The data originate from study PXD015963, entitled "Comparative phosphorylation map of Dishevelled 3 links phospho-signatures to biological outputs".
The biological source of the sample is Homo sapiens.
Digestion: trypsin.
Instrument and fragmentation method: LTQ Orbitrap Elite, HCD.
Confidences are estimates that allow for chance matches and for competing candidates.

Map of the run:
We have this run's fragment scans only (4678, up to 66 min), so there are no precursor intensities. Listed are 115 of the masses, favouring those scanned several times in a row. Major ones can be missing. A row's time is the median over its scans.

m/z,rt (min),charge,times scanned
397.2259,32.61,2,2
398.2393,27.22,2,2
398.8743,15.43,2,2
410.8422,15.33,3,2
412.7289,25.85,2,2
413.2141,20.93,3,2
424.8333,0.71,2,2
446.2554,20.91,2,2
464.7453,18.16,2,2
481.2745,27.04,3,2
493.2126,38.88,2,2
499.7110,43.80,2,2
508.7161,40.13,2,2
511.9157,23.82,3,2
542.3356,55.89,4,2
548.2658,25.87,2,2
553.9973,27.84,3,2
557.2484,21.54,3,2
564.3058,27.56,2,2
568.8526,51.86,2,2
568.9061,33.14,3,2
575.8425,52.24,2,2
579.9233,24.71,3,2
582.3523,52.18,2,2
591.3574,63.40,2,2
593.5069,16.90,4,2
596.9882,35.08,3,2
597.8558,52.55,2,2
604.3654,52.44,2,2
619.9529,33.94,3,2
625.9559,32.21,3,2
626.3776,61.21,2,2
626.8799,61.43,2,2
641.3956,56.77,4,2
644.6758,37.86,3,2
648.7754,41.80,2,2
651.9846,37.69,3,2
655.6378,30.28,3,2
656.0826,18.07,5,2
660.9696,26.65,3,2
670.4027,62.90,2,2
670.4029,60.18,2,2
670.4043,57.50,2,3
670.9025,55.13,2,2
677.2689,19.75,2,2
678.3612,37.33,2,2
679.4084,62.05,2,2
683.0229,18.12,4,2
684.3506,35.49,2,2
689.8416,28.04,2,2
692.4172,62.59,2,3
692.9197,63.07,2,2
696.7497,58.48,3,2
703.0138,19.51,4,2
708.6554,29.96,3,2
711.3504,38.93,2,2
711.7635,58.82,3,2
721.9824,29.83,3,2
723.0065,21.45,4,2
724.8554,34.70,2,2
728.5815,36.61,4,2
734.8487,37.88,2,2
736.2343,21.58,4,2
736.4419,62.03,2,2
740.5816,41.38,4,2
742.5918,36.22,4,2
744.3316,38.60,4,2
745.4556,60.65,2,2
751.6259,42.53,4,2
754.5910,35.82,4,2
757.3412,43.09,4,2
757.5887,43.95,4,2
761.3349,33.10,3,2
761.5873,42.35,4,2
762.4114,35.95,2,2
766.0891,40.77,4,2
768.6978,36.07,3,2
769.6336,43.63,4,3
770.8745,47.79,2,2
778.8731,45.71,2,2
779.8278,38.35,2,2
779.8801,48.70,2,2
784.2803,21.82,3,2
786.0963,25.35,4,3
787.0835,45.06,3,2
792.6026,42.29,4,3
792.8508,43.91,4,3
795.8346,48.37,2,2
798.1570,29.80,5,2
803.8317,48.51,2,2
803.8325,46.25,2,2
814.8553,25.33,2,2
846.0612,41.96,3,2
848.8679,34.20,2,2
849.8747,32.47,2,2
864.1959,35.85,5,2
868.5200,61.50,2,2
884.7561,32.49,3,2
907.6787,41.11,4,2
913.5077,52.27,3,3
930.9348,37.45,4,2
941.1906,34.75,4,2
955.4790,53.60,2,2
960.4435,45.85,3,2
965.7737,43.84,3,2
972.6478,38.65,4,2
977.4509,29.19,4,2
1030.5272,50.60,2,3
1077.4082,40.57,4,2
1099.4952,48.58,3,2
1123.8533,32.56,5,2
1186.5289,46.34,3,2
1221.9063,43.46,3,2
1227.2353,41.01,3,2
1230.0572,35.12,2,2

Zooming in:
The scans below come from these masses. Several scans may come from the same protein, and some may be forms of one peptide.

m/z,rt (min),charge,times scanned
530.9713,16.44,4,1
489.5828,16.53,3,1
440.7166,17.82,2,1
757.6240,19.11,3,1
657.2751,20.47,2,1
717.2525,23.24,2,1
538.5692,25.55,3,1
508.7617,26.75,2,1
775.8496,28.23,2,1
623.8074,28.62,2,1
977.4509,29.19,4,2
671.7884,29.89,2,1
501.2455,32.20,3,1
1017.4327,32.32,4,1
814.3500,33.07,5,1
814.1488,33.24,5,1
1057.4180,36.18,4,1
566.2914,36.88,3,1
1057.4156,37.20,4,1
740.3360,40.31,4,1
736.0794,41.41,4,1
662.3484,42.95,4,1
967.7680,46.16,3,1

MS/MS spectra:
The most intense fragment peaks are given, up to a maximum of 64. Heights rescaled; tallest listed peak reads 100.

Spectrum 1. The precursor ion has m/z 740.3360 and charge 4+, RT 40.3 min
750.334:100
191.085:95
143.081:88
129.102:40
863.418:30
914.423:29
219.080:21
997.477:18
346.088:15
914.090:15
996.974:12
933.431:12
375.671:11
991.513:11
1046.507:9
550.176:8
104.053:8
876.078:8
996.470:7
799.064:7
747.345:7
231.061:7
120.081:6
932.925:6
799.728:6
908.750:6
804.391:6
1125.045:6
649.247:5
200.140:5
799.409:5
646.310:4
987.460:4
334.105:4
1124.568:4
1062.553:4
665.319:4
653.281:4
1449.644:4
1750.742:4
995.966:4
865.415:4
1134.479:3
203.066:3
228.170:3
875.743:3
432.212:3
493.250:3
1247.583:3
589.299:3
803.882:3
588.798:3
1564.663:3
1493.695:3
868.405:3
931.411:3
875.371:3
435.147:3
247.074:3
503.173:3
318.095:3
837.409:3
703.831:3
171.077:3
What it could be:
1. SMDDDFGVVKEEISDDNAKLPC[Carbamidomethyl]FNGR (99%)
Source protein: Segment polarity protein dishevelled homolog DVL-3 (DVL3, Q92997)
Assignments: 104.053 Imm-M, 120.081 Imm-F, 191.085 a(2)+, 200.140 internal AK, 203.066 internal SD, 219.080 b(2)+, 228.170 internal VK, 231.061 internal DD, 247.074 internal MD, 318.095 internal SDD, 334.105 b(3)+, 346.088 internal DDD, 375.671 y(6)++, 432.212 y(7)++, 435.147 internal DDFG, 493.250 y(4)+, 588.798 y(10)++, 589.299 y(10)++ isotope, 646.310 y(11)++, 653.281 y(5)+, 703.831 y(12)++, 747.345 y(13)++, 750.334 y(6)+, 799.064 y(21)+++, 803.882 y(14)++, 837.409 y(22)+++, 863.418 y(7)+, 868.405 y(15)++, 875.743 y(23)+++, 876.078 y(23)+++ isotope, 914.090 y(24)+++, 914.423 y(24)+++ isotope, 932.925 y(16)++, 933.431 y(16)++ isotope, 991.513 y(8)+, 996.974 y(17)++, 997.477 y(17)++ isotope, 1046.507 y(18)++, 1062.553 y(9)+, 1124.568 y(20)++, 1493.695 y(13)+

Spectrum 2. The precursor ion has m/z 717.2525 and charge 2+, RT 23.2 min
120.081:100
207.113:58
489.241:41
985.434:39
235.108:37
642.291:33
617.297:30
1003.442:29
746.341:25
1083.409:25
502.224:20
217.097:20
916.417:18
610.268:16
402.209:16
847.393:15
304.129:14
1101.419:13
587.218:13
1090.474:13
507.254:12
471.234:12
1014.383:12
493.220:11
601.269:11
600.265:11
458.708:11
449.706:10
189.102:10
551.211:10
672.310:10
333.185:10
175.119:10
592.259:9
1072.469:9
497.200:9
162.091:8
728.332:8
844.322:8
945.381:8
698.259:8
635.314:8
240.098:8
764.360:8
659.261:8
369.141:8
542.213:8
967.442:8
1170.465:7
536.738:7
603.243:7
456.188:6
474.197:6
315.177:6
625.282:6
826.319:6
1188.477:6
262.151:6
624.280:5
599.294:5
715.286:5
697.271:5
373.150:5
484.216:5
What it could be:
1. FSSS[Phospho]TEQSS[Phospho]ASR (55%)
2. FSS[Phospho]STEQSS[Phospho]ASR (20%)
3. FSSS[Phospho]TEQSSAS[Phospho]R (15%)
4. FSS[Phospho]STEQSSAS[Phospho]R (5%)
The doubt is over which residue is modified.
Source protein: Segment polarity protein dishevelled homolog DVL-3 (DVL3, Q92997) (or a close relative)
Assignments under the best match: 120.081 Imm-F, 175.119 y(1)+, 207.113 a(2)+, 217.097 b(2)-H2O+, 235.108 b(2)+, 262.151 y(2)+, 304.129 b(3)-H2O+, 315.177 y(3)-H2O+, 333.185 y(3)+, 402.209 y(4)-H3PO4+, 489.241 y(5)-H3PO4+, 551.211 y(10)-H3PO4++, 587.218 y(5)+, 617.297 y(6)-H3PO4+, 697.271 y(6)-H2O+, 698.259 y(6)-NH3+, 715.286 y(6)+, 746.341 y(7)-H3PO4+, 826.319 y(7)-H2O+, 844.322 y(7)+, 847.393 y(8)-H3PO4+, 945.381 y(8)+, 1014.383 y(9)-H3PO4+, 1101.419 y(10)-H3PO4+

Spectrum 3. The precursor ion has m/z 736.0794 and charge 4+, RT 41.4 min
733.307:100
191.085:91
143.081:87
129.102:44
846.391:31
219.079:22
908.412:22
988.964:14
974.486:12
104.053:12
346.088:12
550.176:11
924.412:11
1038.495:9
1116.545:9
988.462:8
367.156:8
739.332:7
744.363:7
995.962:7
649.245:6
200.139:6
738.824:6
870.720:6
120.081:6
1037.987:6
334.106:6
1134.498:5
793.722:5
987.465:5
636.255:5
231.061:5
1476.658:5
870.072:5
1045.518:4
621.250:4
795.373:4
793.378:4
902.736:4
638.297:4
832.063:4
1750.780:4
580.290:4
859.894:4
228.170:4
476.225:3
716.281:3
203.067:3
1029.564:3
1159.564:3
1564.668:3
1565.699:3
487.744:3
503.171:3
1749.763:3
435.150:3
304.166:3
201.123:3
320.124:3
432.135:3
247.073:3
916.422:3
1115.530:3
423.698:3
Against scan 1, the neutral mass is about 17.03 Da lighter. The peaks in common include scan 1's b(2)+ and b(3)+. Moved by the same mass, divided by the ion's charge: that scan's y(4)+ to 476.225, y(5)+ to 636.255, y(6)+ to 733.307, y(6)++ to 367.156, y(7)+ to 846.391.
What it could be:
1. SMDDDFGVVKEEISDDNAKLPC[Carbamidomethyl]FN[Ammonia-loss]GR (70%)
Source protein: Segment polarity protein dishevelled homolog DVL-3 (DVL3, Q92997), if the peptide is right
Assignments: 104.053 Imm-M, 120.081 Imm-F, 191.085 a(2)+, 200.139 internal AK, 201.123 internal IS, 203.067 internal SD, 219.079 b(2)+, 228.170 internal VK, 231.061 internal DD, 247.073 internal MD, 304.166 internal FGV, 320.124 internal DFG, 334.106 b(3)+, 346.088 internal DDD, 367.156 y(6)++, 423.698 y(7)++, 432.135 internal SDDN, 435.150 internal DDFG, 476.225 y(4)+, 487.744 y(8)++, 580.290 y(10)++, 636.255 y(5)+, 716.281 y(6)-NH3+, 733.307 y(6)+, 738.824 y(13)++, 739.332 y(13)++ isotope, 744.363 y(20)+++, 793.378 y(21)+++, 795.373 y(14)++, 846.391 y(7)+, 859.894 y(15)++, 870.072 y(23)+++, 908.412 y(24)+++, 924.412 y(16)++, 974.486 y(8)+, 988.462 y(17)++, 988.964 y(17)++ isotope, 1037.987 y(18)++, 1038.495 y(18)++ isotope, 1045.518 y(9)+, 1159.564 y(10)+, 1476.658 y(13)+

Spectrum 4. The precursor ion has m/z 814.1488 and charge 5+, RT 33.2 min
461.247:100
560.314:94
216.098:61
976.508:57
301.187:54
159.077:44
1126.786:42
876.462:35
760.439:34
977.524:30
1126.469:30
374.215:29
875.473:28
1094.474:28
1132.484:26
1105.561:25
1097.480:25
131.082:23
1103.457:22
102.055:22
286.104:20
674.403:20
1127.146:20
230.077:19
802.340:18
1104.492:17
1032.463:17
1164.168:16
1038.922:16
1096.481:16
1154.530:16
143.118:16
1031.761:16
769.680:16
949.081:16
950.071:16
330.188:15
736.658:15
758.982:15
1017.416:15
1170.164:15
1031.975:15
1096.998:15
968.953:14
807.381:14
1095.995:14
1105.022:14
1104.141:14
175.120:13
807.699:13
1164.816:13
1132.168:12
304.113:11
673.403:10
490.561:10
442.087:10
What it could be:
1. TGGIGDS[Phospho]RPPS[Phospho]FHPHAGGGSQENLDNDTETDSLVSAQR (25%)
2. TGGIGDS[Phospho]RPPSFHPHAGGGS[Phospho]QENLDNDTETDSLVSAQR (25%)
3. TGGIGDSRPPS[Phospho]FHPHAGGGS[Phospho]QENLDNDTETDSLVSAQR (20%)
The doubt is over which residue is modified.
Source protein: Segment polarity protein dishevelled homolog DVL-3 (DVL3, Q92997), if the peptide is right
Assignments under the best match: 102.055 Imm-E, 131.082 a(2)+, 159.077 b(2)+, 175.120 y(1)+, 216.098 b(3)+, 286.104 internal TDS-H2O, 304.113 internal TDS, 374.215 y(3)+, 461.247 y(4)+, 560.314 y(5)+, 673.403 y(6)+, 760.439 y(7)+, 976.508 y(9)+, 1096.481 b(22)-H3PO4++, 1105.561 y(10)+

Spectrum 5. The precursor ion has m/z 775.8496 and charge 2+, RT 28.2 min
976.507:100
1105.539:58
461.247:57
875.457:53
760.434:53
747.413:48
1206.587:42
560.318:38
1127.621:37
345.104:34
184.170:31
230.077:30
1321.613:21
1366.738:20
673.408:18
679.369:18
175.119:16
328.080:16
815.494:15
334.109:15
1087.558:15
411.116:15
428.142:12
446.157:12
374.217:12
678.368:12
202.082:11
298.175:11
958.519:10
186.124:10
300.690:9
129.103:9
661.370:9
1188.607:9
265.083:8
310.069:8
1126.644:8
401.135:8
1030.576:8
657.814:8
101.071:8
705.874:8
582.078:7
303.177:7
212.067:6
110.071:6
What it could be:
1. DNDTETDSLVSAQR (99%)
Source protein: Segment polarity protein dishevelled homolog DVL-3 (DVL3, Q92997)
Assignments: 101.071 Imm-Q, 175.119 y(1)+, 202.082 a(2)+, 212.067 b(2)-H2O+, 230.077 b(2)+, 303.177 y(2)+, 328.080 b(3)-NH3+, 345.104 b(3)+, 374.217 y(3)+, 428.142 b(4)-H2O+, 446.157 b(4)+, 461.247 y(4)+, 560.318 y(5)+, 673.408 y(6)+, 760.434 y(7)+, 875.457 y(8)+, 976.507 y(9)+, 1087.558 y(10)-H2O+, 1105.539 y(10)+, 1188.607 y(11)-H2O+, 1206.587 y(11)+, 1321.613 y(12)+

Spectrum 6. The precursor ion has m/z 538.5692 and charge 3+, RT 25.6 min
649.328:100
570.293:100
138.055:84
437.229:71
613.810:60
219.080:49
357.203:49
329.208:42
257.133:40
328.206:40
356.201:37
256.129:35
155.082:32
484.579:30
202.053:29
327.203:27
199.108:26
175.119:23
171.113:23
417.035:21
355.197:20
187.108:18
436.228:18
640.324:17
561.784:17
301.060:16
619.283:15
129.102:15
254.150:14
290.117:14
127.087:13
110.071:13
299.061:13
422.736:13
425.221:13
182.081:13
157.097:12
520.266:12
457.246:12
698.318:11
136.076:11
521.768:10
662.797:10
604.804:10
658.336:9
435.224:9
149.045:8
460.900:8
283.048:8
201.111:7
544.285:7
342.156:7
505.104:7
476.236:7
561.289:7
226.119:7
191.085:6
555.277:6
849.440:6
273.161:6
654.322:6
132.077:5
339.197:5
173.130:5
What it could be:
1. AM[Oxidation]ASPES[Phospho]GLEVRDR (99%)
Source protein: Segment polarity protein dishevelled homolog DVL-3 (DVL3, Q92997)
Assignments: 155.082 b(2)-CH4SO+, 175.119 y(1)+, 191.085 a(2)+, 219.080 b(2)+, 226.119 b(3)-CH4SO+, 256.129 internal ASP, 273.161 y(4)++, 290.117 b(3)+, 422.736 y(7)++, 457.246 y(8)-H3PO4++, 521.768 y(9)-H3PO4++, 570.293 y(10)-H3PO4++, 613.810 y(11)-H3PO4++, 619.283 y(10)++, 649.328 y(12)-H3PO4++, 698.318 y(12)++

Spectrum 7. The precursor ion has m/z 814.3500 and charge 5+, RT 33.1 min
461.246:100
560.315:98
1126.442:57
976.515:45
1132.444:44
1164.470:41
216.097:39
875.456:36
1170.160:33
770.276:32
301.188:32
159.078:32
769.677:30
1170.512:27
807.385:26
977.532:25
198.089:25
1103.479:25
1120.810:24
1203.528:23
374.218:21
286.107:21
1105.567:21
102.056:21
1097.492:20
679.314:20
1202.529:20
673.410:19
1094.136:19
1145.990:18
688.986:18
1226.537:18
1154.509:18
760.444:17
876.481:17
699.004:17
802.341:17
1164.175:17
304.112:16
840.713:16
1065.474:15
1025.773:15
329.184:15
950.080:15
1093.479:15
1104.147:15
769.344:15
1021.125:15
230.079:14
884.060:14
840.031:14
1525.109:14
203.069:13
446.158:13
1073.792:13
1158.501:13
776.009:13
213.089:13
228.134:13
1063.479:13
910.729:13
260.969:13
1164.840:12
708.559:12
What it could be:
1. TGGIGDS[Phospho]RPPSFHPHAGGGS[Phospho]QENLDNDTETDSLVSAQR with an M+1 precursor (30%)
2. TGGIGDS[Phospho]RPPS[Phospho]FHPHAGGGSQENLDNDTETDSLVSAQR with an M+1 precursor (25%)
3. TGGIGDSRPPS[Phospho]FHPHAGGGS[Phospho]QENLDNDTETDSLVSAQR with an M+1 precursor (20%)
The doubt is over which residue is modified.
Source protein: Segment polarity protein dishevelled homolog DVL-3 (DVL3, Q92997), if the peptide is right
Assignments under the best match: 102.056 Imm-E, 159.078 b(2)+, 198.089 b(3)-H2O+, 216.097 b(3)+, 228.134 internal GGI, 301.188 a(4)+, 329.184 b(4)+, 374.218 y(3)+, 446.158 internal DNDT, 461.246 y(4)+, 560.315 y(5)+, 673.410 y(6)+, 760.444 y(7)+, 875.456 y(8)+, 976.515 y(9)+, 1105.567 y(10)+, 1158.501 y(21)++

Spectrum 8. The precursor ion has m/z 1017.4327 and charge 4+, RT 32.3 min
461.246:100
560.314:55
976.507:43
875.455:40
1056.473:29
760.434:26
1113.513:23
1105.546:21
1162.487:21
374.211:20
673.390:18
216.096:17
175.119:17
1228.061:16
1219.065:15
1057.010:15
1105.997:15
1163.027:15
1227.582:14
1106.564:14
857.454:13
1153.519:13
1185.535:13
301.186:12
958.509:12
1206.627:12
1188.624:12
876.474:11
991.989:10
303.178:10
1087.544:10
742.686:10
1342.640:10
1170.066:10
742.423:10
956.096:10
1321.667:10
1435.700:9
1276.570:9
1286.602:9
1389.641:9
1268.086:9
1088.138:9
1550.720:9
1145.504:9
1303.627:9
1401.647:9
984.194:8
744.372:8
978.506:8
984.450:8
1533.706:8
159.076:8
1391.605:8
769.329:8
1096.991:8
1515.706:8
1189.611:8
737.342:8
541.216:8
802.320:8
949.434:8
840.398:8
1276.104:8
What it could be:
1. TGGIGDSRPPS[Phospho]FHPHAGGGSQENLDNDT[Phospho]ETDSLVSAQR (35%)
2. TGGIGDSRPPSFHPHAGGGS[Phospho]QENLDNDT[Phospho]ETDSLVSAQR (30%)
3. TGGIGDS[Phospho]RPPSFHPHAGGGSQENLDNDT[Phospho]ETDSLVSAQR (10%)
The doubt is over which residue is modified.
Source protein: Segment polarity protein dishevelled homolog DVL-3 (DVL3, Q92997), if the peptide is right
Assignments under the best match: 159.076 b(2)+, 175.119 y(1)+, 216.096 b(3)+, 303.178 y(2)+, 374.211 y(3)+, 461.246 y(4)+, 560.314 y(5)+, 673.390 y(6)+, 742.423 y(7)-H2O+, 744.372 b(8)+, 760.434 y(7)+, 857.454 y(8)-H2O+, 875.455 y(8)+, 958.509 y(9)-H2O+, 976.507 y(9)+, 1056.473 b(22)-H3PO4++, 1087.544 y(10)-H2O+, 1105.546 y(10)+, 1113.513 b(23)-H3PO4++, 1162.487 b(23)++, 1170.066 b(24)-H3PO4++, 1227.582 b(25)-H3PO4++, 1276.570 b(25)++, 1303.627 y(12)-H3PO4+

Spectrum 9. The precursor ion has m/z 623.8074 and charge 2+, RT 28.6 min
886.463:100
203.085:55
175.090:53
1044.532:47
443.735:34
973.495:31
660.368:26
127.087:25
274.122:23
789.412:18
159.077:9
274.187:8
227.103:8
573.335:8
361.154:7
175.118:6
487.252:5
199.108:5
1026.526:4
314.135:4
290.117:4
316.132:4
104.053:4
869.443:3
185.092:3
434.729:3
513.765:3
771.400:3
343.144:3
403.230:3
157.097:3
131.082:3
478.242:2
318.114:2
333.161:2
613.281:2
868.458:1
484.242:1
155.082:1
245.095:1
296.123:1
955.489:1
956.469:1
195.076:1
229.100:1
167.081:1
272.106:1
What it could be:
1. AMASPESGLEVR (99%)
Source protein: Segment polarity protein dishevelled homolog DVL-3 (DVL3, Q92997)
Assignments: 104.053 Imm-M, 131.082 internal AS-CO, 157.097 internal SP-CO, 159.077 internal AS, 167.081 internal SP-H2O, 175.090 a(2)+, 175.118 y(1)+, 185.092 internal SP, 199.108 internal PE-CO, 203.085 b(2)+, 227.103 internal PE, 272.106 internal MAS-H2O, 274.122 b(3)+, 274.187 y(2)+, 290.117 internal MAS, 296.123 internal SPE-H2O, 314.135 internal SPE, 333.161 a(4)+, 343.144 b(4)-H2O+, 361.154 b(4)+, 403.230 y(3)+, 434.729 y(8)-H2O++, 443.735 y(8)++, 478.242 y(9)-H2O++, 484.242 internal PESGL, 487.252 y(9)++, 513.765 y(10)-H2O++, 573.335 y(5)+, 613.281 internal PESGLE, 660.368 y(6)+, 771.400 y(7)-H2O+, 789.412 y(7)+, 868.458 y(8)-H2O+, 869.443 y(8)-NH3+, 886.463 y(8)+, 955.489 y(9)-H2O+, 956.469 y(9)-NH3+, 973.495 y(9)+, 1026.526 y(10)-H2O+, 1044.532 y(10)+

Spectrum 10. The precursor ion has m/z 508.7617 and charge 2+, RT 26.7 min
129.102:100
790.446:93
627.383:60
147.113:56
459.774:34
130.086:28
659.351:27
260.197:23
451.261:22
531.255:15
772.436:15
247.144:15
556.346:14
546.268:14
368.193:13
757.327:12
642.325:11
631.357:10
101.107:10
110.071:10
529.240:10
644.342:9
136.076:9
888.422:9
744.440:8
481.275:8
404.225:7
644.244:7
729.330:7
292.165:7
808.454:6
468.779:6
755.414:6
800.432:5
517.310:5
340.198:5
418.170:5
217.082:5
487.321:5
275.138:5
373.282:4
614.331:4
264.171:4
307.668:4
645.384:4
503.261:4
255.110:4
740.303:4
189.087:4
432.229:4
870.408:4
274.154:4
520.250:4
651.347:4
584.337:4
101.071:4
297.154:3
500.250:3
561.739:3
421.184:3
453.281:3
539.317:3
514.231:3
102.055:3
What it could be:
1. KYAS[Phospho]NLLK (99%)
Source protein: Segment polarity protein dishevelled homolog DVL-3 (DVL3, Q92997)
Assignments: 101.107 a(1)+, 129.102 y(1)-H2O+, 130.086 y(1)-NH3+, 136.076 Imm-Y, 147.113 y(1)+, 260.197 y(2)+, 264.171 a(2)+, 274.154 b(2)-H2O+, 275.138 b(2)-NH3+, 292.165 b(2)+, 373.282 y(3)+, 432.229 b(4)-H3PO4+, 459.774 prec-H3PO4++, 487.321 y(4)+, 500.250 prec-NH3++, 546.268 b(5)-H3PO4+, 556.346 y(5)-H3PO4+, 627.383 y(6)-H3PO4+, 644.244 b(5)+, 659.351 b(6)-H3PO4+, 729.330 a(6)+, 740.303 b(6)-NH3+, 757.327 b(6)+, 772.436 b(7)-H3PO4+, 790.446 y(7)-H3PO4+, 870.408 b(7)+, 888.422 y(7)+

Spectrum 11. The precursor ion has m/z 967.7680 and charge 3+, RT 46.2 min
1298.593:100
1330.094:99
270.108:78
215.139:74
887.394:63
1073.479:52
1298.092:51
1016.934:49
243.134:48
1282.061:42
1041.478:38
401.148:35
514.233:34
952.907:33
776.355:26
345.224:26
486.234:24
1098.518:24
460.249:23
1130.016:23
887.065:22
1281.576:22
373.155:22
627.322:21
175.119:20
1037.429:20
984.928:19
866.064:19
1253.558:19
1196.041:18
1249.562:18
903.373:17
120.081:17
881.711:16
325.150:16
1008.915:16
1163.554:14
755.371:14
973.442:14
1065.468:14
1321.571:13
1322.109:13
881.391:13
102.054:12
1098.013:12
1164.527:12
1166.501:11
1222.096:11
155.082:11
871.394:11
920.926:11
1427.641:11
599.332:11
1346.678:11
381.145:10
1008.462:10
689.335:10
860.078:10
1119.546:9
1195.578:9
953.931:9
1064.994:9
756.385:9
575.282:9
What it could be:
1. IEPGDMLLQVNEINFENM[Oxidation]SNDDAVR plus a sodium ion in place of a proton (+21.982 Da), site not determined (90%)
Source protein: Segment polarity protein dishevelled homolog DVL-3 (DVL3, Q92997)
Assignments: 102.054 Imm-E, 120.081 Imm-F, 175.119 y(1)+, 215.139 a(2)+, 243.134 b(2)+, 270.108 internal PGD, 345.224 y(3)+, 401.148 internal PGDM, 460.249 y(4)+, 514.233 internal PGDML, 575.282 y(5)+, 627.322 internal PGDMLL, 776.355 y(7)+, 887.065 y(23)+++, 887.394 y(23)+++ isotope, 903.373 y(15)++, 952.907 y(16)++, 1016.934 y(17)++, 1037.429 y(9)+, 1041.478 y(18)-CH4SO++, 1073.479 y(18)++, 1130.016 y(19)++, 1249.562 y(22)-CH4SO++, 1281.576 y(22)++, 1298.092 y(23)-CH4SO++, 1298.593 y(23)-CH4SO++ isotope, 1321.571 y(23)-NH3++, 1330.094 y(23)++

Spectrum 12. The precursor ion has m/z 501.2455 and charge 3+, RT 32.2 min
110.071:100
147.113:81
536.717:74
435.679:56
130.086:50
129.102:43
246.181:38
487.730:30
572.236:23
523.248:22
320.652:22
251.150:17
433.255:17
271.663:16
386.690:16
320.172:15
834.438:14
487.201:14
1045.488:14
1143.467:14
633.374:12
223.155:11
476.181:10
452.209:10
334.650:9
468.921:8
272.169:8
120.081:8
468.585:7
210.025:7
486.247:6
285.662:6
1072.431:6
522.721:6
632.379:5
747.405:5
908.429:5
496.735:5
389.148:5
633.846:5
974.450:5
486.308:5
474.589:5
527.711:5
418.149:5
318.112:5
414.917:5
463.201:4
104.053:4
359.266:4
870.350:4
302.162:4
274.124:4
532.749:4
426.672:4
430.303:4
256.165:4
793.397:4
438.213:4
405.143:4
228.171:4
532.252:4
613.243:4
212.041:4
What it could be:
1. HLS[Phospho]IHSDMAAIVK (99%)
Source protein: Segment polarity protein dishevelled homolog DVL-3 (DVL3, Q92997)
Assignments: 104.053 Imm-M, 110.071 Imm-H, 129.102 y(1)-H2O+, 130.086 y(1)-NH3+, 147.113 y(1)+, 223.155 a(2)+, 228.171 y(2)-H2O+, 246.181 y(2)+, 251.150 b(2)+, 256.165 internal AAI, 274.124 internal MAA, 285.662 b(5)-H3PO4++, 318.112 internal DMA, 320.172 b(3)-H3PO4+, 334.650 b(5)++, 359.266 y(3)+, 386.690 b(7)-H3PO4++, 389.148 internal DMAA, 405.143 internal SDMA, 418.149 b(3)+, 426.672 b(7)-H2O++, 430.303 y(4)+, 433.255 b(4)-H3PO4+, 435.679 b(7)++, 452.209 b(8)-H3PO4++, 468.585 prec-H3PO4+++, 468.921 prec-H3PO4+++ isotope, 487.730 b(9)-H3PO4++, 523.248 b(10)-H3PO4++, 527.711 b(9)-H2O++, 536.717 b(9)++, 572.236 b(10)++, 632.379 y(6)+, 633.846 y(12)-H3PO4++, 747.405 y(7)+, 834.438 y(8)+, 870.350 b(7)+, 974.450 b(9)-H3PO4+, 1045.488 b(10)-H3PO4+, 1072.431 b(9)+, 1143.467 b(10)+

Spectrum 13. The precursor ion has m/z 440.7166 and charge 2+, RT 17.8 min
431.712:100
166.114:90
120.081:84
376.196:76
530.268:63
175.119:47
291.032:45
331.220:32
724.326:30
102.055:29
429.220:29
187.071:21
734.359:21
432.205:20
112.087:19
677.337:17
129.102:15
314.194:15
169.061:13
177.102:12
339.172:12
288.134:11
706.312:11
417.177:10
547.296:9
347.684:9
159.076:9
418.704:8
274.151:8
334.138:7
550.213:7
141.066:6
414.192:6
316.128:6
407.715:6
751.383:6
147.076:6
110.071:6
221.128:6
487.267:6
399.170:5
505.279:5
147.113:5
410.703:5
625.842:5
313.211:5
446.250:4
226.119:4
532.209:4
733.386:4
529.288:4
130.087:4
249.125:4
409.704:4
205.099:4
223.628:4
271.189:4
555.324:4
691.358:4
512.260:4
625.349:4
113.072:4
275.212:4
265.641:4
What it could be:
1. EGFTDRR (99%)
Source protein: Segment polarity protein dishevelled homolog DVL-3 (DVL3, Q92997)
Assignments: 102.055 a(1)+, 112.087 Imm-R-NH3, 120.081 Imm-F, 159.076 a(2)+, 169.061 b(2)-H2O+, 175.119 y(1)+, 177.102 internal GF-CO, 187.071 b(2)+, 205.099 internal GF, 221.128 internal FT-CO, 249.125 internal FT, 265.641 y(4)-NH3++, 274.151 y(4)++, 313.211 y(2)-H2O+, 314.194 y(2)-NH3+, 316.128 b(3)-H2O+, 331.220 y(2)+, 334.138 b(3)+, 339.172 y(5)-NH3++, 347.684 y(5)++, 376.196 y(6)++, 417.177 b(4)-H2O+, 429.220 y(3)-NH3+, 431.712 prec-H2O++, 432.205 prec-NH3++, 446.250 y(3)+, 529.288 y(4)-H2O+, 530.268 y(4)-NH3+, 532.209 b(5)-H2O+, 547.296 y(4)+, 550.213 b(5)+, 677.337 y(5)-NH3+, 706.312 b(6)+, 734.359 y(6)-NH3+, 751.383 y(6)+

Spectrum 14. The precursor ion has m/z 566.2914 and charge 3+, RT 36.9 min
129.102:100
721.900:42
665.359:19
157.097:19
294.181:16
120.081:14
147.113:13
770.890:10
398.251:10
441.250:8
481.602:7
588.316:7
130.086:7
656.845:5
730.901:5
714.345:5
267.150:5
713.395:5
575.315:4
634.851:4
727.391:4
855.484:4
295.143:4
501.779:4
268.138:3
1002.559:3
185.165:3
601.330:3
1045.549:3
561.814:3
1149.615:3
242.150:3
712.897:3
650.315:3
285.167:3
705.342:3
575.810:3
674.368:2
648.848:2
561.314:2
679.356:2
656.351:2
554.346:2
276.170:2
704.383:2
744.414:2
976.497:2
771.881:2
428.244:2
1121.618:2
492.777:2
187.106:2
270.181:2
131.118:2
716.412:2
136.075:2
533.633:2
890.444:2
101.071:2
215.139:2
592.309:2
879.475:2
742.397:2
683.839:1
What it could be:
1. GVLQRPS[Phospho]YKFFFK (99%)
Source protein: Segment polarity protein dishevelled homolog DVL-3 (DVL3, Q92997)
Assignments: 101.071 Imm-Q, 120.081 Imm-F, 129.102 a(2)+, 130.086 y(1)-NH3+, 136.075 Imm-Y, 147.113 y(1)+, 157.097 b(2)+, 242.150 internal LQ, 267.150 internal FF-CO, 270.181 b(3)+, 276.170 y(2)-H2O+, 285.167 internal QR, 294.181 y(2)+, 295.143 internal FF, 398.251 internal LQR, 441.250 y(3)+, 533.633 prec-H3PO4+++, 554.346 b(5)+, 588.316 y(4)+, 601.330 y(9)-H3PO4++, 650.315 y(9)++, 665.359 y(10)-H3PO4++, 705.342 y(10)-H2O++, 714.345 y(10)++, 716.412 y(5)+, 721.900 y(11)-H3PO4++, 770.890 y(11)++, 879.475 y(6)+, 1045.549 y(8)-H3PO4+

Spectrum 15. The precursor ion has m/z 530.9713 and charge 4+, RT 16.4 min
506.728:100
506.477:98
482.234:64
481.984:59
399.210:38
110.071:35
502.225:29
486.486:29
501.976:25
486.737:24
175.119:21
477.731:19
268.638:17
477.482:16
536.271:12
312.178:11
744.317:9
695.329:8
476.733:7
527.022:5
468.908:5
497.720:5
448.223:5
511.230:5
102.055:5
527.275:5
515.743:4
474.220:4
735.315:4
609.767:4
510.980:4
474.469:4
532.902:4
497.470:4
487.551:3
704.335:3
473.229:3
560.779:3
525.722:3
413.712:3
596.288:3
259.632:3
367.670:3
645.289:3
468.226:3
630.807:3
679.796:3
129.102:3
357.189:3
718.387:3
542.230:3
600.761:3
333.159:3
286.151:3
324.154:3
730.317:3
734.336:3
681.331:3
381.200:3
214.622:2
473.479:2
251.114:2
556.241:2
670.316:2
What it could be:
1. ERAPSERS[Phospho]GPAAS[Phospho]EHSHR (95%)
2. ERAPS[Phospho]ERSGPAAS[Phospho]EHSHR (5%)
The doubt is over which residue is modified.
Source protein: Segment polarity protein dishevelled homolog DVL-3 (DVL3, Q92997)
Assignments under the best match: 102.055 a(1)+, 110.071 Imm-H, 175.119 y(1)+, 259.632 y(4)-H2O++, 268.638 y(4)++, 286.151 b(2)+, 312.178 y(2)+, 324.154 y(5)-H2O++, 333.159 y(5)++, 357.189 b(3)+, 367.670 y(6)-H3PO4++, 381.200 y(3)-H2O+, 399.210 y(3)+, 413.712 b(7)++, 448.223 b(8)-H3PO4++, 476.733 b(9)-H3PO4++, 506.477 prec-H3PO4++++, 506.728 prec-H3PO4++++ isotope, 515.743 y(10)-H3PO4++, 525.722 b(9)++, 536.271 y(4)+, 560.779 b(11)-H3PO4++, 600.761 b(11)-H2O++, 609.767 b(11)++, 645.289 b(12)++, 670.316 b(6)+, 679.796 b(13)-H3PO4++, 734.336 y(6)-H3PO4+, 744.317 b(14)-H3PO4++

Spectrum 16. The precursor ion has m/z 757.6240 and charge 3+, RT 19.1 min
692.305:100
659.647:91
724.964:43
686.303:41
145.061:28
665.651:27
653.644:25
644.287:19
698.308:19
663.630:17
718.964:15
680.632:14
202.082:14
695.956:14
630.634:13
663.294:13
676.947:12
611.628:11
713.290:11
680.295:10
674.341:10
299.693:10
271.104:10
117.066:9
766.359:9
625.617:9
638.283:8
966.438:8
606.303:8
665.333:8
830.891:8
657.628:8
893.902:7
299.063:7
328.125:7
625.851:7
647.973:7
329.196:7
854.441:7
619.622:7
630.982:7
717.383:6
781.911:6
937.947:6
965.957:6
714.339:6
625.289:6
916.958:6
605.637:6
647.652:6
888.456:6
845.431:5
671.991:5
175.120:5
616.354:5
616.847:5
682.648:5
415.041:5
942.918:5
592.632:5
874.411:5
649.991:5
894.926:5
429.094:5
What it could be:
1. SGGS[Phospho]GSESDHTTRS[Phospho]S[Phospho]LRGPR (15%)
2. SGGS[Phospho]GSES[Phospho]DHTTRSS[Phospho]LRGPR (10%)
3. SGGS[Phospho]GSESDHTT[Phospho]RSS[Phospho]LRGPR (5%)
4. SGGS[Phospho]GSESDHT[Phospho]TRSS[Phospho]LRGPR (5%)
The doubt is over which residue is modified.
Source protein: Segment polarity protein dishevelled homolog DVL-3 (DVL3, Q92997), if the peptide is right
Assignments under the best match: 117.066 a(2)+, 145.061 b(2)+, 175.120 y(1)+, 202.082 b(3)+, 271.104 b(4)-H3PO4+, 299.693 y(5)++, 328.125 b(5)-H3PO4+, 329.196 y(3)+, 665.333 y(11)-H3PO4++, 724.964 prec-H3PO4+++, 766.359 y(13)-H3PO4++, 830.891 y(14)-H3PO4++

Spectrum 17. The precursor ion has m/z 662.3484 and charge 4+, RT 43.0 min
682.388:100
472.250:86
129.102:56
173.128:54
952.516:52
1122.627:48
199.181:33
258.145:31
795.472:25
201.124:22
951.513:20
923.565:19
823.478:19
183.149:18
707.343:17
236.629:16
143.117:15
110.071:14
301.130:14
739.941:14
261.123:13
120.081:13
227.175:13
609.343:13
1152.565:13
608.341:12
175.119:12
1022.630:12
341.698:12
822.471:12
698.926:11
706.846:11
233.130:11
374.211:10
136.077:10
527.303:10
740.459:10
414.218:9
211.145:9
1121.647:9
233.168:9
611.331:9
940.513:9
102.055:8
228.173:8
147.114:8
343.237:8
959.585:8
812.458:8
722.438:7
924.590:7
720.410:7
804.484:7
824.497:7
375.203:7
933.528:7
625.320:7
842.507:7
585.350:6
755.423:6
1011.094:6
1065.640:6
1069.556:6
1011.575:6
What it could be:
1. IIYHLDGQET[Phospho]PYLVKLPLPAER with an M+1 precursor (99%)
Source protein: Segment polarity protein dishevelled homolog DVL-3 (DVL3, Q92997)
Assignments: 102.055 Imm-E, 110.071 Imm-H, 136.077 Imm-Y, 175.119 y(1)+, 183.149 internal LP-CO, 199.181 a(2)+, 211.145 internal LP, 227.175 b(2)+, 228.173 internal VK, 233.130 internal PY-CO, 236.629 y(4)++, 261.123 internal PY, 301.130 internal YH, 341.698 y(6)++, 375.203 y(3)+, 472.250 y(4)+, 527.303 b(4)+, 625.320 b(11)-H3PO4++, 682.388 y(6)+, 706.846 b(12)-H3PO4++, 707.343 b(12)-H3PO4++ isotope, 739.941 y(13)-H3PO4++, 795.472 y(7)+, 923.565 y(8)+, 1022.630 y(9)+, 1122.627 b(20)-H3PO4++, 1152.565 b(10)-H3PO4+

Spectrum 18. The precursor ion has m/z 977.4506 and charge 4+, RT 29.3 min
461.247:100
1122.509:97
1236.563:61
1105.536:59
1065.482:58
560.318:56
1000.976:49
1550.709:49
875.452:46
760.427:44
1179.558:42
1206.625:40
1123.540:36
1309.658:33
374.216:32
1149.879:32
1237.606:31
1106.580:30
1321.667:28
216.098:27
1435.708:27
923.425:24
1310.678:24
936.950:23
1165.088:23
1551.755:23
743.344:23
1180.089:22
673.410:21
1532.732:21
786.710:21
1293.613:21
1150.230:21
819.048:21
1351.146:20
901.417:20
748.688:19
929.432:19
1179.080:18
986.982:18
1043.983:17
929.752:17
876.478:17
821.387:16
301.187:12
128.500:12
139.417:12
Relative to scan 5, this peptide measures about 2356.09 Da heavier. The peaks in common include scan 5's y(3)+, y(4)+, y(5)+, y(6)+, y(7)+, y(8)+ and y(10)+.
What it could be:
1. TGGIGDSRPPSFHPHAGGGSQENLDNDTETDSLVSAQR (90%)
Source protein: Segment polarity protein dishevelled homolog DVL-3 (DVL3, Q92997)
Assignments: 216.098 b(3)+, 374.216 y(3)+, 461.247 y(4)+, 560.318 y(5)+, 673.410 y(6)+, 748.688 b(23)+++, 760.427 y(7)+, 875.452 y(8)+, 936.950 b(20)++, 1000.976 b(21)++, 1065.482 b(22)++, 1105.536 y(10)+, 1122.509 b(23)++, 1236.563 b(25)++, 1293.613 b(26)++, 1550.709 y(14)+

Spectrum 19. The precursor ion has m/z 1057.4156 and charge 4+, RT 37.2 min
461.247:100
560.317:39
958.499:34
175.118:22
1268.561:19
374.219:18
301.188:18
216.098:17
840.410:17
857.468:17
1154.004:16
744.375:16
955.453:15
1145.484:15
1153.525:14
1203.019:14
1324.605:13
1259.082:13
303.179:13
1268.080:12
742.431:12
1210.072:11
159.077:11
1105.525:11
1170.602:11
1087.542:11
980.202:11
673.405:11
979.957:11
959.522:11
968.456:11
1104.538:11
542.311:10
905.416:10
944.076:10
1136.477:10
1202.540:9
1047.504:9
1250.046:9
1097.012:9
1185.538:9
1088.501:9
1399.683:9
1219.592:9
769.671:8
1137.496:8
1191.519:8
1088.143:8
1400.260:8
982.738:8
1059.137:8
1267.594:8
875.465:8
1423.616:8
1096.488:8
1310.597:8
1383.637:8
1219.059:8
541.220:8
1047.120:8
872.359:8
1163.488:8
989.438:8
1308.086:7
What it could be:
1. TGGIGDSRPPS[Phospho]FHPHAGGGS[Phospho]QENLDNDT[Phospho]ETDS[Phospho]LVSAQR (45%)
2. TGGIGDS[Phospho]RPPSFHPHAGGGS[Phospho]QENLDNDT[Phospho]ETDS[Phospho]LVSAQR (10%)
3. TGGIGDSRPPS[Phospho]FHPHAGGGS[Phospho]QENLDNDT[Phospho]ET[Phospho]DSLVSAQR (10%)
4. TGGIGDS[Phospho]RPPS[Phospho]FHPHAGGGSQENLDNDT[Phospho]ETDS[Phospho]LVSAQR (10%)
The doubt is over which residue is modified.
Source protein: Segment polarity protein dishevelled homolog DVL-3 (DVL3, Q92997), if the peptide is right
Assignments under the best match: 159.077 b(2)+, 175.118 y(1)+, 216.098 b(3)+, 303.179 y(2)+, 374.219 y(3)+, 461.247 y(4)+, 542.311 y(5)-H2O+, 560.317 y(5)+, 673.405 y(6)+, 742.431 y(7)-H3PO4+, 744.375 b(8)+, 840.410 y(7)+, 958.499 y(9)-H3PO4+, 1087.542 y(10)-H3PO4+, 1096.488 b(22)-H3PO4++, 1268.561 y(11)-H3PO4+

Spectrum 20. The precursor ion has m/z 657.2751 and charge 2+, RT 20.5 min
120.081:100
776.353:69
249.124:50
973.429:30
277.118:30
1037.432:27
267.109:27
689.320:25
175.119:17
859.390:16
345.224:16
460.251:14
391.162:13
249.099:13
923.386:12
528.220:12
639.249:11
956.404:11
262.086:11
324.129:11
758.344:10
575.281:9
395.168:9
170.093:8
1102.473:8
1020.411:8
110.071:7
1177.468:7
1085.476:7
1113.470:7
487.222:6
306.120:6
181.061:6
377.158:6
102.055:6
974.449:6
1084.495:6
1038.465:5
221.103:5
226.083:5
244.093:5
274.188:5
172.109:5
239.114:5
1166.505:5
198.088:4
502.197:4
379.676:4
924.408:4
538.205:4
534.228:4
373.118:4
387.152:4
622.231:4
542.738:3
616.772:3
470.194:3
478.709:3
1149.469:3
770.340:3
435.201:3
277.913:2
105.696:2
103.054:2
Compared with scan 11, this peptide measures about 1587.75 Da lighter. Shared peaks include scan 11's y(1)+, y(3)+, y(4)+, y(5)+, y(7)+ and y(9)+.
What it could be:
1. FENM[Oxidation]SNDDAVR (99%)
Source protein: Segment polarity protein dishevelled homolog DVL-3 (DVL3, Q92997) (or a close relative)
Assignments: 102.055 Imm-E, 120.081 Imm-F, 175.119 y(1)+, 226.083 internal EN-H2O, 244.093 internal EN, 249.124 a(2)+, 262.086 internal NM[Oxidation], 274.188 y(2)+, 277.118 b(2)+, 345.224 y(3)+, 379.676 y(7)-H2O++, 391.162 b(3)+, 460.251 y(4)+, 575.281 y(5)+, 689.320 y(6)+, 758.344 y(7)-H2O+, 776.353 y(7)+, 859.390 y(8)-CH4SO+, 923.386 y(8)+, 973.429 y(9)-CH4SO+, 1020.411 y(9)-NH3+, 1037.432 y(9)+, 1102.473 y(10)-CH4SO+

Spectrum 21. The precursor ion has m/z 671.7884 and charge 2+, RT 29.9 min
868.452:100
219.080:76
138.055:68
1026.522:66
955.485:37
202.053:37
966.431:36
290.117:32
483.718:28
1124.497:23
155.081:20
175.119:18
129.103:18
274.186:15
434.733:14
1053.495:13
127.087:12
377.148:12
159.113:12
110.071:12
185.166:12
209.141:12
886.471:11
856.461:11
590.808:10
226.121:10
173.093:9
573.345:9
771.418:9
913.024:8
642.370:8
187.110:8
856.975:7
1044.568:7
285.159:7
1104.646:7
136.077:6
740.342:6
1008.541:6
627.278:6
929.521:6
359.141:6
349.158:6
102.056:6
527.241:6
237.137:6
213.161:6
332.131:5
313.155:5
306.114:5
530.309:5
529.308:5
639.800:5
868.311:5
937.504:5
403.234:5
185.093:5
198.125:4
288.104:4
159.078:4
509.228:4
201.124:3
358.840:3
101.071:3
Compared with scan 6, the neutral mass is about 271.12 Da lighter. The peaks in common include that scan's b(2)+, b(3)+ and y(1)+. Moved by the same mass, divided by the ion's charge: that scan's y(10)++ to 483.718 (y(8)++ here).
What it could be:
1. AM[Oxidation]ASPES[Phospho]GLEVR (99%)
Source protein: Segment polarity protein dishevelled homolog DVL-3 (DVL3, Q92997)
Assignments: 102.056 Imm-E, 155.081 b(2)-CH4SO+, 159.078 internal AS, 175.119 y(1)+, 185.093 internal SP, 219.080 b(2)+, 226.121 b(3)-CH4SO+, 274.186 y(2)+, 288.104 internal M[Oxidation]AS-H2O, 290.117 b(3)+, 306.114 internal M[Oxidation]AS, 359.141 b(4)-H2O+, 377.148 b(4)+, 403.234 y(3)+, 434.733 y(8)-H3PO4++, 483.718 y(8)++, 527.241 y(9)++, 573.345 y(5)+, 740.342 y(6)+, 868.452 y(8)-H3PO4+, 955.485 y(9)-H3PO4+, 966.431 y(8)+, 1026.522 y(10)-H3PO4+, 1124.497 y(10)+

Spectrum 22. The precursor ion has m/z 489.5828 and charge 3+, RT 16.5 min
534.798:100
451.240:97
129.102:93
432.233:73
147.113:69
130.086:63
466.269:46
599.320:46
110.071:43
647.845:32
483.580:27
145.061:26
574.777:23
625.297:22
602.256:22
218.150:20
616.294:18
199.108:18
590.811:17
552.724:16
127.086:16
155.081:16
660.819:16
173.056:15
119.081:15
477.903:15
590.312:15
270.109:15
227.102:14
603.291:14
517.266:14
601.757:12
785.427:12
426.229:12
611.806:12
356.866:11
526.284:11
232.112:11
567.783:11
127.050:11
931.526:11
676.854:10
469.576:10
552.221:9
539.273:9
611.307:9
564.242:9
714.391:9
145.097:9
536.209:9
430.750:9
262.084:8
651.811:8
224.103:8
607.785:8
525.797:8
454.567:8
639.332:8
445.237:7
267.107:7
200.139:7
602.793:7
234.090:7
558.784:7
What it could be:
1. DGPEHATRLNGTAK (99%)
Source protein: Segment polarity protein dishevelled homolog DVL-3 (DVL3, Q92997)
Assignments: 110.071 Imm-H, 127.086 internal GP-CO, 129.102 y(1)-H2O+, 130.086 y(1)-NH3+, 145.061 a(2)+, 147.113 y(1)+, 155.081 internal GP, 173.056 b(2)+, 199.108 internal PE-CO, 200.139 y(2)-H2O+, 218.150 y(2)+, 227.102 internal PE, 267.107 internal EH, 270.109 b(3)+, 430.750 y(8)++, 432.233 y(12)+++, 451.240 y(13)+++, 466.269 y(9)++, 483.580 prec-H2O+++, 525.797 y(10)-H2O++, 526.284 y(10)-NH3++, 534.798 y(10)++, 536.209 b(5)+, 574.777 b(11)++, 590.312 y(11)-H2O++, 590.811 y(11)-NH3++, 599.320 y(11)++, 616.294 b(12)-H2O++, 625.297 b(12)++, 639.332 y(12)-NH3++, 647.845 y(12)++, 651.811 b(13)-H2O++, 660.819 b(13)++, 931.526 y(9)+

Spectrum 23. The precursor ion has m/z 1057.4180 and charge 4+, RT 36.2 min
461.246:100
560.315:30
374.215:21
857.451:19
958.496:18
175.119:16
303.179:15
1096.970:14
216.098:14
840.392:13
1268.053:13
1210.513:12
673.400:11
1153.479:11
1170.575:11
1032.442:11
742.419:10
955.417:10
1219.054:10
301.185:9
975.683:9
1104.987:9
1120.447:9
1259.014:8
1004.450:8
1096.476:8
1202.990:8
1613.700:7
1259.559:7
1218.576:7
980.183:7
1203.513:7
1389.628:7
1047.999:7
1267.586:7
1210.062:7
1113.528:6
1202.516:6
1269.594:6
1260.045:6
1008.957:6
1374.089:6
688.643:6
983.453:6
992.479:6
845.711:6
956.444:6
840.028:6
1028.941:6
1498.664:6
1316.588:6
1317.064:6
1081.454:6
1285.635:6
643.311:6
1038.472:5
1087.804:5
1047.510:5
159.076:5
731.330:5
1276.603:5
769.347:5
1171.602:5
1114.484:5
What it could be:
1. TGGIGDS[Phospho]RPPSFHPHAGGGS[Phospho]QENLDNDT[Phospho]ETDS[Phospho]LVSAQR (25%)
2. TGGIGDS[Phospho]RPPS[Phospho]FHPHAGGGSQENLDNDT[Phospho]ETDS[Phospho]LVSAQR (20%)
3. TGGIGDSRPPS[Phospho]FHPHAGGGS[Phospho]QENLDNDT[Phospho]ETDS[Phospho]LVSAQR (20%)
4. TGGIGDS[Phospho]RPPS[Phospho]FHPHAGGGS[Phospho]QENLDNDTETDS[Phospho]LVSAQR (10%)
The doubt is over which residue is modified.
Source protein: Segment polarity protein dishevelled homolog DVL-3 (DVL3, Q92997), if the peptide is right
Assignments under the best match: 159.076 b(2)+, 175.119 y(1)+, 216.098 b(3)+, 303.179 y(2)+, 374.215 y(3)+, 461.246 y(4)+, 560.315 y(5)+, 673.400 y(6)+, 742.419 y(7)-H3PO4+, 840.392 y(7)+, 857.451 y(8)-H3PO4+, 955.417 y(8)+, 958.496 y(9)-H3PO4+, 1096.476 b(22)-H3PO4++, 1096.970 b(22)-H3PO4++ isotope, 1259.014 b(24)++

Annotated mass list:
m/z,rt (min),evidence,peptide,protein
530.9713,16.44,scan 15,ERAPSERS[Phospho]GPAAS[Phospho]EHSHR (site uncertain),DVL3
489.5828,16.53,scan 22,DGPEHATRLNGTAK,DVL3
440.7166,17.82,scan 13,EGFTDRR,DVL3
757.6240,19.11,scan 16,SGGS[Phospho]GSESDHTTRS[Phospho]S[Phospho]LRGPR (only a guess),"DVL3, if the peptide is right"
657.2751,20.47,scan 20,FENM[Oxidation]SNDDAVR,DVL3 (or a close relative)
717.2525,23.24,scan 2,FSSS[Phospho]TEQSS[Phospho]ASR (site uncertain),DVL3 (or a close relative)
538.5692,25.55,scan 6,AM[Oxidation]ASPES[Phospho]GLEVRDR,DVL3
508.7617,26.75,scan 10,KYAS[Phospho]NLLK,DVL3
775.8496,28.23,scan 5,DNDTETDSLVSAQR,DVL3
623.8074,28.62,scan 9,AMASPESGLEVR,DVL3
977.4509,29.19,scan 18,TGGIGDSRPPSFHPHAGGGSQENLDNDTETDSLVSAQR,DVL3
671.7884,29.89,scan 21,AM[Oxidation]ASPES[Phospho]GLEVR,DVL3
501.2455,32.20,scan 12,HLS[Phospho]IHSDMAAIVK,DVL3
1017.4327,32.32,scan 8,TGGIGDSRPPS[Phospho]FHPHAGGGSQENLDNDT[Phospho]ETDSLVSAQR (only a guess),"DVL3, if the peptide is right"
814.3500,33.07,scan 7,TGGIGDS[Phospho]RPPSFHPHAGGGS[Phospho]QENLDNDTETDSLVSAQR with an M+1 precursor (only a guess),"DVL3, if the peptide is right"
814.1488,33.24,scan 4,TGGIGDS[Phospho]RPPS[Phospho]FHPHAGGGSQENLDNDTETDSLVSAQR (only a guess),"DVL3, if the peptide is right"
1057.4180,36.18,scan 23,TGGIGDS[Phospho]RPPSFHPHAGGGS[Phospho]QENLDNDT[Phospho]ETDS[Phospho]LVSAQR (only a guess),"DVL3, if the peptide is right"
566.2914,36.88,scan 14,GVLQRPS[Phospho]YKFFFK,DVL3
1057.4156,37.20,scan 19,TGGIGDSRPPS[Phospho]FHPHAGGGS[Phospho]QENLDNDT[Phospho]ETDS[Phospho]LVSAQR (only a guess),"DVL3, if the peptide is right"
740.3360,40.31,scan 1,SMDDDFGVVKEEISDDNAKLPC[Carbamidomethyl]FNGR,DVL3
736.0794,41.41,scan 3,SMDDDFGVVKEEISDDNAKLPC[Carbamidomethyl]FN[Ammonia-loss]GR (uncertain),"DVL3, if the peptide is right"
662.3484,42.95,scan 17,IIYHLDGQET[Phospho]PYLVKLPLPAER with an M+1 precursor,DVL3
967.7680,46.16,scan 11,IEPGDMLLQVNEINFENM[Oxidation]SNDDAVR + a sodium ion in place of a proton (+21.982 Da) (site open),DVL3

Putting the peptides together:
- Scans 1, 2, 5, 6, 9, 10, 11, 12, 13, 14, 15, 17, 18, 20, 21 and 22: 15 peptides of Segment polarity protein dishevelled homolog DVL-3 (DVL3, Q92997). These scans cover residues 6-27, 35-73, 106-143, 150-163, 201-212, 293-317, 405-431, 456-462, 466-473 and 618-635 of its 716 residues. 2 of the peptides could also come from a close relative. Scans 3, 4, 7, 8, 16, 19 and 23 may belong here too.